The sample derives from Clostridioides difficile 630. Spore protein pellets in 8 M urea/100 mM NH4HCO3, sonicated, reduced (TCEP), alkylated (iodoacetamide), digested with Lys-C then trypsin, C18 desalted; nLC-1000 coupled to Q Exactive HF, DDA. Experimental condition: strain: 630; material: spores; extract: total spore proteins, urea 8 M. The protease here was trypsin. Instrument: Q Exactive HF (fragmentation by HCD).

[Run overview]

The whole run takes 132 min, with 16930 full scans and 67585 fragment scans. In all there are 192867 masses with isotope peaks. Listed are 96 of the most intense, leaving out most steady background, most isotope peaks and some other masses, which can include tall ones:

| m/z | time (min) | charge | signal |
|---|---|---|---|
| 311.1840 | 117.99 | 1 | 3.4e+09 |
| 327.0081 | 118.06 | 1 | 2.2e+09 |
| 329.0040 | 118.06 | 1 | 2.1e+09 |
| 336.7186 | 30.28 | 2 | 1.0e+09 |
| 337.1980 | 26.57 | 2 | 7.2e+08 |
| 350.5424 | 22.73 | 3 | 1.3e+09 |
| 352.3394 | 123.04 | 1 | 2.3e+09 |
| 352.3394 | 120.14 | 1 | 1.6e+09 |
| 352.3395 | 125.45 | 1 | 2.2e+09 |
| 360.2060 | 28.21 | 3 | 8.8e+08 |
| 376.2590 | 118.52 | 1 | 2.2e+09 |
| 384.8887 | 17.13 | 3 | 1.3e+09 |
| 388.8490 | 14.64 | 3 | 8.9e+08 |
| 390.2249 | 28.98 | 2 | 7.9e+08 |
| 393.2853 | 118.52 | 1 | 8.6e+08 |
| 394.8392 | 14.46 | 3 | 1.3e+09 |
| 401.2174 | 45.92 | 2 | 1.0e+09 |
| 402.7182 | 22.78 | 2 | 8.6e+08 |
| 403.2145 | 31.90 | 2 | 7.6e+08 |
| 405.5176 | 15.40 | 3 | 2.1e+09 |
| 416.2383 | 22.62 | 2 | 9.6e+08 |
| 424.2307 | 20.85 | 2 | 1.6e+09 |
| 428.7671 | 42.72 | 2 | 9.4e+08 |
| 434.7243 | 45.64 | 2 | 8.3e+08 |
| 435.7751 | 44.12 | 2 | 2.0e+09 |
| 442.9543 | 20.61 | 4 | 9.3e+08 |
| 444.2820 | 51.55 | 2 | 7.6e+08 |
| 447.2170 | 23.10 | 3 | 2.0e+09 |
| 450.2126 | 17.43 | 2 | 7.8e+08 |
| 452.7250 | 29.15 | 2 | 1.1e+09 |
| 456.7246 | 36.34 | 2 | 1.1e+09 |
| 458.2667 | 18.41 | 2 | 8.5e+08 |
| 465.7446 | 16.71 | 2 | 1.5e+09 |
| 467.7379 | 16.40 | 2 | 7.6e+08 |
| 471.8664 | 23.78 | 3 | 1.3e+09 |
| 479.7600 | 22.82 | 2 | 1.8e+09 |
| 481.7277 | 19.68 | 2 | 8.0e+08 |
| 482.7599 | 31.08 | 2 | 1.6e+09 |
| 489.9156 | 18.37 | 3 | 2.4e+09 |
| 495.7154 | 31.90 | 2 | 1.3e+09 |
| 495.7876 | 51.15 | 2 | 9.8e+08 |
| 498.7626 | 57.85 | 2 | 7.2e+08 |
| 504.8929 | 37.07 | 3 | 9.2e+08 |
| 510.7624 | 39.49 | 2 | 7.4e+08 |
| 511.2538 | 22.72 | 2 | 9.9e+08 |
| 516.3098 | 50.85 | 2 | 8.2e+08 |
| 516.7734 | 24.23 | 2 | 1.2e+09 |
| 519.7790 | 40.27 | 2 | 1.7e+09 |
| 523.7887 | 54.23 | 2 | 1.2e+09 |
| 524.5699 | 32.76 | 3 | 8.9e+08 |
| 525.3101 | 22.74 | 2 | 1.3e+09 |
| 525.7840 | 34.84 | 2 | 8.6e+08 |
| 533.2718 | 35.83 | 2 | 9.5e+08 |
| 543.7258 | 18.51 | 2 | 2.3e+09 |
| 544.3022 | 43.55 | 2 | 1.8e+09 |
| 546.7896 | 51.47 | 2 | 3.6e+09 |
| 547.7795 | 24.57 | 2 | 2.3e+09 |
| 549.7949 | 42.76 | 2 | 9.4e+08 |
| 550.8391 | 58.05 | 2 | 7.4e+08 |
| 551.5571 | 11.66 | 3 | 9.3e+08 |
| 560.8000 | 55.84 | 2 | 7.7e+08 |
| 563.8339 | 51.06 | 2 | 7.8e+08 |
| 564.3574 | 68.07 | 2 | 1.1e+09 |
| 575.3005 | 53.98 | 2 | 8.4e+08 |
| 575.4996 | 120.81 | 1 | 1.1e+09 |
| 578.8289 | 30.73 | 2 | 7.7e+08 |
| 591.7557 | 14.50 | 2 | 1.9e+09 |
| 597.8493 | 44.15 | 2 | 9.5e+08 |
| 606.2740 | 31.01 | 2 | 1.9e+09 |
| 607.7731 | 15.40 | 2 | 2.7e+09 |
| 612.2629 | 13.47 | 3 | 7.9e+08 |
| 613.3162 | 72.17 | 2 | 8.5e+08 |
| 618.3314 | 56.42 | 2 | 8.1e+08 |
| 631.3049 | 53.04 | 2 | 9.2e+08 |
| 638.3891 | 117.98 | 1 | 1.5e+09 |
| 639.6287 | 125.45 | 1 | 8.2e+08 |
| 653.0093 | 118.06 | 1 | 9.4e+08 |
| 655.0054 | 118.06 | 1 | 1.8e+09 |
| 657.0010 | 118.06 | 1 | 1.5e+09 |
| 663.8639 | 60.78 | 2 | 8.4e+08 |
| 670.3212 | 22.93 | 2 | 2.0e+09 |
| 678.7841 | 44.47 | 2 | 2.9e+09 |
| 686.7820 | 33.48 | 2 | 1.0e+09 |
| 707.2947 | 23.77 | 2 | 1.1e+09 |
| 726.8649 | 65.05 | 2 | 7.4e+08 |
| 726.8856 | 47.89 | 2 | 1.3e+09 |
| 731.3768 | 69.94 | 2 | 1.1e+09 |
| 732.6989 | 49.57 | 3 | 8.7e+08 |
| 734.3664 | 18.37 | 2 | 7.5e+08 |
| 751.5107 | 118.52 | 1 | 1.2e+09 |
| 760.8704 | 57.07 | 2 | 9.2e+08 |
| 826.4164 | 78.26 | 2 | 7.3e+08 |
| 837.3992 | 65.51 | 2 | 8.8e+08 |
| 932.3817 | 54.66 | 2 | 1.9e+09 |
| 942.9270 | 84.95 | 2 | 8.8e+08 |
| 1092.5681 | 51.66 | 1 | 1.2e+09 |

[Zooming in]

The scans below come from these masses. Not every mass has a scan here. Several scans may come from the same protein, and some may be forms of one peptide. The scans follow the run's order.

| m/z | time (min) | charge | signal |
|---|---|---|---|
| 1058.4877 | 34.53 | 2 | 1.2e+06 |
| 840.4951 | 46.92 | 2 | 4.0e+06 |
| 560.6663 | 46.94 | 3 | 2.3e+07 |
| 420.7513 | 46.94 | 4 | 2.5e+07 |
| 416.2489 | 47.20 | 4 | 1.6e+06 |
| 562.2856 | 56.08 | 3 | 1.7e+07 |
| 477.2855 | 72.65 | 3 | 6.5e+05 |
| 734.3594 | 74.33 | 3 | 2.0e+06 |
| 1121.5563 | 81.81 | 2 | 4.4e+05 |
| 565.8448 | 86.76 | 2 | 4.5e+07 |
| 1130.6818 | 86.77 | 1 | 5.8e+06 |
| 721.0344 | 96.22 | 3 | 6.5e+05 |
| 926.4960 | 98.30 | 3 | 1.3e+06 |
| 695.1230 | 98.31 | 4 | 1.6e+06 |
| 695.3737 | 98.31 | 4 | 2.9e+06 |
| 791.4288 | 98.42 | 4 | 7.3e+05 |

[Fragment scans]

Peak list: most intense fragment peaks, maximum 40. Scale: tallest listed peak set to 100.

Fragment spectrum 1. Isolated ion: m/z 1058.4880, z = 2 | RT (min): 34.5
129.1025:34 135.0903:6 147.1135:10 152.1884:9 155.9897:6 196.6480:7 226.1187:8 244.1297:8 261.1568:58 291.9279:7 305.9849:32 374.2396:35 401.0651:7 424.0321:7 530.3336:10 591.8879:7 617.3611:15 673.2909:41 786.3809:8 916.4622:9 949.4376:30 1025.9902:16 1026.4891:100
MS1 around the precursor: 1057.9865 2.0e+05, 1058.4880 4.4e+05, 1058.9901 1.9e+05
Best candidate: TREGNDLYGEM[Oxidation]SESGVINK selected as M+1 (90%)
Source protein: ATP synthase subunit beta (atpD, Q180W5)
Interpreted peaks: y1 = 147.1135, y2 = 261.1568, y3 = 374.2396, y5 = 530.3336, y6 = 617.3611, b6 = 673.2909, b7 = 786.3809, b8 = 949.4376, y1-H2O = 129.1025, y2-NH3 = 244.1297, precursor-CH4SO 2+ = 1025.9902, precursor-CH4SO 2+ 13C = 1026.4891

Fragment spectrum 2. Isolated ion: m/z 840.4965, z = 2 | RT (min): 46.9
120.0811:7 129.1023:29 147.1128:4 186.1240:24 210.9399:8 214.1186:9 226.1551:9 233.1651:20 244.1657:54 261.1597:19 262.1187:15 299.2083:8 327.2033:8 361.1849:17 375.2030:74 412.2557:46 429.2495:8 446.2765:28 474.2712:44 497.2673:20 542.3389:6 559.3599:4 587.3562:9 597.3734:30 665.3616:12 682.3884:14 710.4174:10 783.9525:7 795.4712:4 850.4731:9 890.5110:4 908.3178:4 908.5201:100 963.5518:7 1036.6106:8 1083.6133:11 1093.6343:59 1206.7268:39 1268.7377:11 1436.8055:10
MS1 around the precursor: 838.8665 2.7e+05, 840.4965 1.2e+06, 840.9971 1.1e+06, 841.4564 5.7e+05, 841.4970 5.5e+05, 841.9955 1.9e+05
Best candidate: IFNVLGKPVDGKPAPK (99%)
Source protein: ATP synthase subunit beta (atpD, Q180W5)
Interpreted peaks: y1 = 147.1128, y2 = 244.1657, y4 = 412.2557, y6 = 597.3734, y9 = 908.5201, y10 = 1036.6106, y11 = 1093.6343, y12 = 1206.7268, y14 2+ = 710.4174, y15 2+ = 783.9525, b2 = 261.1597, b3 = 375.2030, b4 = 474.2712, b5 = 587.3562, b10 = 1083.6133, b12 = 1268.7377, y1-H2O = 129.1023, y2-H2O = 226.1551, y9-H2O = 890.5110, a2 = 233.1651, a4 = 446.2765, a5 = 559.3599, internal-GK = 186.1240, internal-NV = 214.1186, internal-FN = 262.1187, internal-LGK = 299.2083, internal-NVL = 327.2033, internal-FNV = 361.1849, immonium F = 120.0811

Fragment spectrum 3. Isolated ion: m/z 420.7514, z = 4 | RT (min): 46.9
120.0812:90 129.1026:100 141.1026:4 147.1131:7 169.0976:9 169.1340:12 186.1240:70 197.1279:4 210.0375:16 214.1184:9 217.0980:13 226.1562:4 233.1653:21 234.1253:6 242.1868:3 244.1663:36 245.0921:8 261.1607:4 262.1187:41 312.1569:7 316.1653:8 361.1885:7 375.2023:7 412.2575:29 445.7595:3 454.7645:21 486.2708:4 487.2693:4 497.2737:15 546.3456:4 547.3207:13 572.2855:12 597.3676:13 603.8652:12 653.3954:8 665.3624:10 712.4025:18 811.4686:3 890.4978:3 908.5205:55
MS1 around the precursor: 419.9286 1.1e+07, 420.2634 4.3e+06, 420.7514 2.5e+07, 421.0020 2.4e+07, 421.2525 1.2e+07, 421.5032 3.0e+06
Same neutral mass as scan 2, in a different charge state and at about the same time. Shared peaks include scan 2's b2, b3, y1, y2, y4, y6 and y9.
Best candidate: IFNVLGKPVDGKPAPK (99%)
Source protein: ATP synthase subunit beta (atpD, Q180W5)
Interpreted peaks: y1 = 147.1131, y2 = 244.1663, y4 = 412.2575, y6 = 597.3676, y7 = 712.4025, y8 = 811.4686, y9 = 908.5205, y9 2+ = 454.7645, y11 2+ = 547.3207, y12 2+ = 603.8652, y13 2+ = 653.3954, b2 = 261.1607, b3 = 375.2023, y1-H2O = 129.1026, y2-H2O = 226.1562, y9-H2O 2+ = 445.7595, a2 = 233.1653, internal-PA-CO = 141.1026, internal-PA = 169.0976, internal-PV-CO = 169.1340, internal-GK = 186.1240, internal-PV = 197.1279, internal-NV = 214.1184, internal-FN-CO = 234.1253, internal-FN = 262.1187, internal-PVD = 312.1569, internal-FNV = 361.1885, internal-PVDGK = 497.2737, immonium F = 120.0812

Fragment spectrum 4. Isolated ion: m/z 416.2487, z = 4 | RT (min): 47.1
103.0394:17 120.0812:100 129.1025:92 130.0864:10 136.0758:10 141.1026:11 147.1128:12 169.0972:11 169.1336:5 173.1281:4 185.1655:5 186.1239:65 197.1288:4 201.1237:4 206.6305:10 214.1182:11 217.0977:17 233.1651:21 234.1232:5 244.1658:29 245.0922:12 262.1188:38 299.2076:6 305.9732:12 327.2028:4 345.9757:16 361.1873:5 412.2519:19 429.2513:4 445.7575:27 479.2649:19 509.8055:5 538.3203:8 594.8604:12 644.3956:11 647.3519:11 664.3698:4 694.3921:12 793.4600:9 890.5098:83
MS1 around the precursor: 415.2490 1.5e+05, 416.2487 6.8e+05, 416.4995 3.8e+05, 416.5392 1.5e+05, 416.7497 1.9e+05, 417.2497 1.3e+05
Relative to scan 3, the neutral mass is about 18.01 Da lighter. Recurring here: scan 3's y1, y2 and y4. Moved by the same mass, divided by the ion's charge: scan 3's y7 to 694.3921, y8 to 793.4600, y9 to 890.5098, y9 2+ to 445.7575, y11 2+ to 538.3203.
Best candidate: IFNVLGKPVD[Dehydrated]GKPAPK (85%)
Source protein: ATP synthase subunit beta (atpD, Q180W5)
Interpreted peaks: y1 = 147.1128, y2 = 244.1658, y4 = 412.2519, y4 2+ = 206.6305, y7 = 694.3921, y8 = 793.4600, y9 = 890.5098, y9 2+ = 445.7575, y10 2+ = 509.8055, y11 2+ = 538.3203, y12 2+ = 594.8604, y13 2+ = 644.3956, y1-H2O = 129.1025, y1-NH3 = 130.0864, a2 = 233.1651, internal-PA-CO = 141.1026, internal-PA = 169.0972, internal-PV-CO = 169.1336, internal-GK = 186.1239, internal-PV = 197.1288, internal-NV = 214.1182, internal-FN-CO = 234.1232, internal-FN = 262.1188, internal-LGK = 299.2076, internal-NVL = 327.2028, internal-FNV = 361.1873, internal-PVD[Dehydrated]GK = 479.2649, immonium F = 120.0812

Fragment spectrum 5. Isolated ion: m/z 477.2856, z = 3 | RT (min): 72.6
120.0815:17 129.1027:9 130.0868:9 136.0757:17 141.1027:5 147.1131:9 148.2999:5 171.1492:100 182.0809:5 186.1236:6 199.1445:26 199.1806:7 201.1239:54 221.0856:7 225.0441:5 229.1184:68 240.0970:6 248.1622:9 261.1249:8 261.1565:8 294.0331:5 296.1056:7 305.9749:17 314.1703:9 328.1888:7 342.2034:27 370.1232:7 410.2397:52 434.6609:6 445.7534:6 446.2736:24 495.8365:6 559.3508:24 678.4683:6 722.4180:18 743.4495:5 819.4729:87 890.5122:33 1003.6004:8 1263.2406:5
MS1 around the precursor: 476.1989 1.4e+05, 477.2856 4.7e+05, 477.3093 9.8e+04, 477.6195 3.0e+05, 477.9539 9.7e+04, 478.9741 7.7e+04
Best candidate: VVDLLAPYLK[Carbamidomethyl]GGK (75%)
Source protein: ATP synthase subunit beta (atpD, Q180W5), if the peptide is right
Interpreted peaks: y1 = 147.1131, y3 = 261.1565, y4 = 446.2736, y5 = 559.3508, y6 = 722.4180, y7 = 819.4729, y7 2+ = 410.2397, y8 = 890.5122, y8 2+ = 445.7534, y9 = 1003.6004, b2 = 199.1445, b3 = 314.1703, y1-H2O = 129.1027, y1-NH3 = 130.0868, y2-H2O = 186.1236, a2 = 171.1492, internal-DL-CO = 201.1239, internal-DL = 229.1184, internal-PY = 261.1249, internal-VDL = 328.1888, internal-DLL = 342.2034, immonium Y = 136.0757

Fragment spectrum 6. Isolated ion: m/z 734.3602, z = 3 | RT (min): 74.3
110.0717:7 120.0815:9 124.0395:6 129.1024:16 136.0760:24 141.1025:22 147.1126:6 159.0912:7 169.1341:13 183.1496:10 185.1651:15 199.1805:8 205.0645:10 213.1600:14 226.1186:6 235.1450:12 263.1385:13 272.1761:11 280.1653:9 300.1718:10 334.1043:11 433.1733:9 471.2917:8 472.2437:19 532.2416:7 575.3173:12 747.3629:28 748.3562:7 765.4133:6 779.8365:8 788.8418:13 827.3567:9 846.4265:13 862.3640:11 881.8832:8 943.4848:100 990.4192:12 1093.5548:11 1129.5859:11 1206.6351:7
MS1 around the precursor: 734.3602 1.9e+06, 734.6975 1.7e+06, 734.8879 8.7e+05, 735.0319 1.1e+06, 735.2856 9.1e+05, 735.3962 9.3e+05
Best candidate: GM[Oxidation]EVVDTGGPISVPVGDETLGR (90%)
Source protein: ATP synthase subunit beta (atpD, Q180W5)
Interpreted peaks: y5 = 575.3173, y7 = 747.3629, y8 = 846.4265, y9 = 943.4848, y9 2+ = 472.2437, y11 = 1129.5859, b2 = 205.0645, b3 = 334.1043, b4 = 433.1733, b5 = 532.2416, b9 = 862.3640

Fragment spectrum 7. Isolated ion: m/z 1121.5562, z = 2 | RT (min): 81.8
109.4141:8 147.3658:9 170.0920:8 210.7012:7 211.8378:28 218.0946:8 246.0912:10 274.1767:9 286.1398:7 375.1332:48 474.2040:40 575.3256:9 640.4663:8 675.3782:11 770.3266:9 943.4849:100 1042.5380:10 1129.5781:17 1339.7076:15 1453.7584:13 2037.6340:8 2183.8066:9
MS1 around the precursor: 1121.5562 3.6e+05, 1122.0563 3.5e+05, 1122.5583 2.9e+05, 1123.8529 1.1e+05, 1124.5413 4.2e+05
Best candidate: [Carbamidomethyl]-GMEVVDTGGPISVPVGDETLGR (40%)
Source protein: ATP synthase subunit beta (atpD, Q180W5), if the peptide is right
Interpreted peaks: y5 = 575.3256, y9 = 943.4849, y10 = 1042.5380, y11 = 1129.5781, y13 = 1339.7076, y15 = 1453.7584, b2 = 246.0912, b3 = 375.1332, b4 = 474.2040, a2 = 218.0946

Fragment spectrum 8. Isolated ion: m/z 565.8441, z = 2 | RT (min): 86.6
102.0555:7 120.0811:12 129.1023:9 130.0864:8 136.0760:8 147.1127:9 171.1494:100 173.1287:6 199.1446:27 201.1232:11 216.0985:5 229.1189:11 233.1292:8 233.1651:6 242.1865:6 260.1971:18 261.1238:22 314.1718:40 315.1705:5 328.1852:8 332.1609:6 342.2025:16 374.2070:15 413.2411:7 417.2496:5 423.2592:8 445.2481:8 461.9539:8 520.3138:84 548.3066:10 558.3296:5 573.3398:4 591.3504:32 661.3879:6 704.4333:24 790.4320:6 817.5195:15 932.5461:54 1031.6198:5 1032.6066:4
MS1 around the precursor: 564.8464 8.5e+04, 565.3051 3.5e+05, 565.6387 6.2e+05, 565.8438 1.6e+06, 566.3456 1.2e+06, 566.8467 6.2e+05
Best candidate: VVDLLAPYLK (99%)
Source protein: ATP synthase subunit beta (atpD, Q180W5)
Interpreted peaks: y1 = 147.1127, y2 = 260.1971, y3 = 423.2592, y4 = 520.3138, y5 = 591.3504, y6 = 704.4333, y7 = 817.5195, y8 = 932.5461, y9 = 1031.6198, b2 = 199.1446, b3 = 314.1718, y1-H2O = 129.1023, y1-NH3 = 130.0864, y2-H2O = 242.1865, a2 = 171.1494, internal-DL-CO = 201.1232, internal-DL = 229.1189, internal-PY-CO = 233.1292, internal-PY = 261.1238, internal-VDL = 328.1852, internal-APY = 332.1609, internal-DLL = 342.2025, internal-PYL = 374.2070, internal-DLLA = 413.2411, internal-LAPY = 445.2481, immonium Y = 136.0760

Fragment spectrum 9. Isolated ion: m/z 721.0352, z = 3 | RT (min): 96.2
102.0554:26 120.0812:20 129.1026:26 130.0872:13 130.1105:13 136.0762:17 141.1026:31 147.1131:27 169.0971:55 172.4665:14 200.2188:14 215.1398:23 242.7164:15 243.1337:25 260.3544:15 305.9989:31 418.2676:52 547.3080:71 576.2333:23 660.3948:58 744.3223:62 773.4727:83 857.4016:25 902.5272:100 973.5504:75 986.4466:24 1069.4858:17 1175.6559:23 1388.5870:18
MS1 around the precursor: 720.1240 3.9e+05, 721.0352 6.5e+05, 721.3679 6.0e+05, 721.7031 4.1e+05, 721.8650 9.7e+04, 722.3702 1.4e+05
Best candidate: PAPAYDELETTAEILETGIK (99%)
Source protein: ATP synthase subunit beta (atpD, Q180W5)
Interpreted peaks: y1 = 147.1131, y4 = 418.2676, y5 = 547.3080, y6 = 660.3948, y7 = 773.4727, y8 = 902.5272, y9 = 973.5504, y11 = 1175.6559, b2 = 169.0971, b7 = 744.3223, b8 = 857.4016, b9 = 986.4466, y1-H2O = 129.1026, y1-NH3 = 130.0872, b10-H2O = 1069.4858, a2 = 141.1026, internal-EL-CO = 215.1398, internal-EL = 243.1337, internal-PAYDE = 576.2333, immonium E = 102.0554, immonium Y = 136.0762

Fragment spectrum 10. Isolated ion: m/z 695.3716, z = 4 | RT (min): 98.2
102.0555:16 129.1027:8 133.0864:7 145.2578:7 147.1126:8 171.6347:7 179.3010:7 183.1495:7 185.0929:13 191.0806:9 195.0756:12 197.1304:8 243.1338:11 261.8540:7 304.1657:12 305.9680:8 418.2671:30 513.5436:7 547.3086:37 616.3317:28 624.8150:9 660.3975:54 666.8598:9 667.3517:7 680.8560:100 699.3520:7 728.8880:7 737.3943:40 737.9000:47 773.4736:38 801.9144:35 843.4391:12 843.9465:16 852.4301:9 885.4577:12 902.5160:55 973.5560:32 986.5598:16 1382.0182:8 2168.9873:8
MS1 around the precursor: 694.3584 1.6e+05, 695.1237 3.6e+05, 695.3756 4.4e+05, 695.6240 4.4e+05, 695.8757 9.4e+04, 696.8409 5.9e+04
Best candidate: LPIHRPAPAYDELETTAEILETGIK selected as M+1 (99%)
Source protein: ATP synthase subunit beta (atpD, Q180W5)
Interpreted peaks: y1 = 147.1126, y4 = 418.2671, y5 = 547.3086, y6 = 660.3975, y7 = 773.4736, y8 = 902.5160, y9 = 973.5560, b11 2+ = 616.3317, b12 2+ = 680.8560, b13 2+ = 737.3943, b14 2+ = 801.9144, b15 2+ = 852.4301, y1-H2O = 129.1027, b13-NH3 2+ = 728.8880, b15-H2O 2+ = 843.4391, a2 = 183.1495, internal-EL = 243.1338, immonium E = 102.0555, b13 2+ 13C = 737.9000, b15-H2O 2+ 13C = 843.9465

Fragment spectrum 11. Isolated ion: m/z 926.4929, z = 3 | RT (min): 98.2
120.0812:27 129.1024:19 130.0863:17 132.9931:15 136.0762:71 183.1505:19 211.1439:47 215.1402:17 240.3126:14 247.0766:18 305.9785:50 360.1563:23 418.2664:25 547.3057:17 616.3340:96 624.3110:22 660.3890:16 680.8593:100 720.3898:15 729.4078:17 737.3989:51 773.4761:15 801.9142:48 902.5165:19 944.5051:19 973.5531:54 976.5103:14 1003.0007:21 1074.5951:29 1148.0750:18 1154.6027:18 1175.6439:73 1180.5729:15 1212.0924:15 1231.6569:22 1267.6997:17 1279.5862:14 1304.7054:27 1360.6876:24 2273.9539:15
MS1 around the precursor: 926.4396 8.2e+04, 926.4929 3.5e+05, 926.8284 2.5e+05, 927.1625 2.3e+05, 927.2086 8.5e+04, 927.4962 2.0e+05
Against scan 9, this peptide measures about 616.37 Da heavier. Shared peaks include that scan's y4, y5, y6, y7, y8, y9 and y11. Moved by the same mass: that scan's b7 to 1360.6876 (b12 here).
Best candidate: LPIHRPAPAYDELETTAEILETGIK (99%)
Source protein: ATP synthase subunit beta (atpD, Q180W5)
Interpreted peaks: y4 = 418.2664, y5 = 547.3057, y6 = 660.3890, y7 = 773.4761, y8 = 902.5165, y9 = 973.5531, y10 = 1074.5951, y11 = 1175.6439, y12 = 1304.7054, b2 = 211.1439, b11 = 1231.6569, b11 2+ = 616.3340, b12 = 1360.6876, b12 2+ = 680.8593, b13 2+ = 737.3989, b14 2+ = 801.9142, b18 2+ = 1003.0007, y1-H2O = 129.1024, y1-NH3 = 130.0863, a2 = 183.1505, immonium Y = 136.0762

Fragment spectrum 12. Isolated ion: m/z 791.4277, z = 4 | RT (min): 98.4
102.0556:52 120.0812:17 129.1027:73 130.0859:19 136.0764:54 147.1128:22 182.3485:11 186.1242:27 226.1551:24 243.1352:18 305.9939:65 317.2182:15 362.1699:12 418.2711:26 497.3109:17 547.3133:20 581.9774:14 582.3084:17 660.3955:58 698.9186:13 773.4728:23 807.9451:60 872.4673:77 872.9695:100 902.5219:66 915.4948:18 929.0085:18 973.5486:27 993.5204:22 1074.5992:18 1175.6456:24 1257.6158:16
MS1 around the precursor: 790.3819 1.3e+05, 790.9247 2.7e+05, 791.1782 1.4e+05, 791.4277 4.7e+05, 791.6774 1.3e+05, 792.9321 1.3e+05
Best candidate: SAPKLPIHRPAPAYDELETTAEILETGIK selected as M+2 (99%)
Source protein: ATP synthase subunit beta (atpD, Q180W5)
Interpreted peaks: y1 = 147.1128, y3 = 317.2182, y4 = 418.2711, y5 = 547.3133, y6 = 660.3955, y7 = 773.4728, y8 = 902.5219, y9 = 973.5486, y10 = 1074.5992, y11 = 1175.6456, b5 = 497.3109, b15 2+ = 807.9451, b16 2+ = 872.4673, b16 3+ = 581.9774, b17 2+ = 929.0085, b18 2+ = 993.5204, y1-H2O = 129.1027, y1-NH3 = 130.0859, internal-PK = 226.1551, internal-EL = 243.1352, immonium E = 102.0556, immonium Y = 136.0764, b16 3+ 13C = 582.3084, b16 2+ 13C = 872.9695

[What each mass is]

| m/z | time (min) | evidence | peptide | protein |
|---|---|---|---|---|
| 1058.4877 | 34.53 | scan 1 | TREGNDLYGEM[Oxidation]SESGVINK selected as M+1 | atpD |
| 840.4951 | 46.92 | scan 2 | IFNVLGKPVDGKPAPK | atpD |
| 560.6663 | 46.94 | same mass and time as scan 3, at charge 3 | IFNVLGKPVDGKPAPK | atpD |
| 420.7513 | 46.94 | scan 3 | IFNVLGKPVDGKPAPK | atpD |
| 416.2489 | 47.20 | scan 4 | IFNVLGKPVD[Dehydrated]GKPAPK | atpD |
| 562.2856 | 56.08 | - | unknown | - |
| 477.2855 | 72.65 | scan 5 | VVDLLAPYLK[Carbamidomethyl]GGK (uncertain) | atpD, if the peptide is right |
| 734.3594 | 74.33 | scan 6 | GM[Oxidation]EVVDTGGPISVPVGDETLGR | atpD |
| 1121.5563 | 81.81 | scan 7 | [Carbamidomethyl]-GMEVVDTGGPISVPVGDETLGR (only a guess) | atpD, if the peptide is right |
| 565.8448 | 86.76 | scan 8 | VVDLLAPYLK | atpD |
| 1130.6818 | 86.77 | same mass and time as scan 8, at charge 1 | VVDLLAPYLK | atpD |
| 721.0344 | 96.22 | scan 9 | PAPAYDELETTAEILETGIK | atpD |
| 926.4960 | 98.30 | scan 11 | LPIHRPAPAYDELETTAEILETGIK | atpD |
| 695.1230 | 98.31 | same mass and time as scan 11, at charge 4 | LPIHRPAPAYDELETTAEILETGIK | atpD |
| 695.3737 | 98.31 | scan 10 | LPIHRPAPAYDELETTAEILETGIK selected as M+1 | atpD |
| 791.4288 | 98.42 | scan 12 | SAPKLPIHRPAPAYDELETTAEILETGIK selected as M+2 | atpD |

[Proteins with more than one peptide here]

- Scans 1, 2, 3, 4, 6, 8, 9, 10, 11 and 12: 7 peptides of ATP synthase subunit beta (atpD, Q180W5). These scans cover residues 68-144 and 186-204 of its 464 residues. Scans 5 and 7 may belong here too.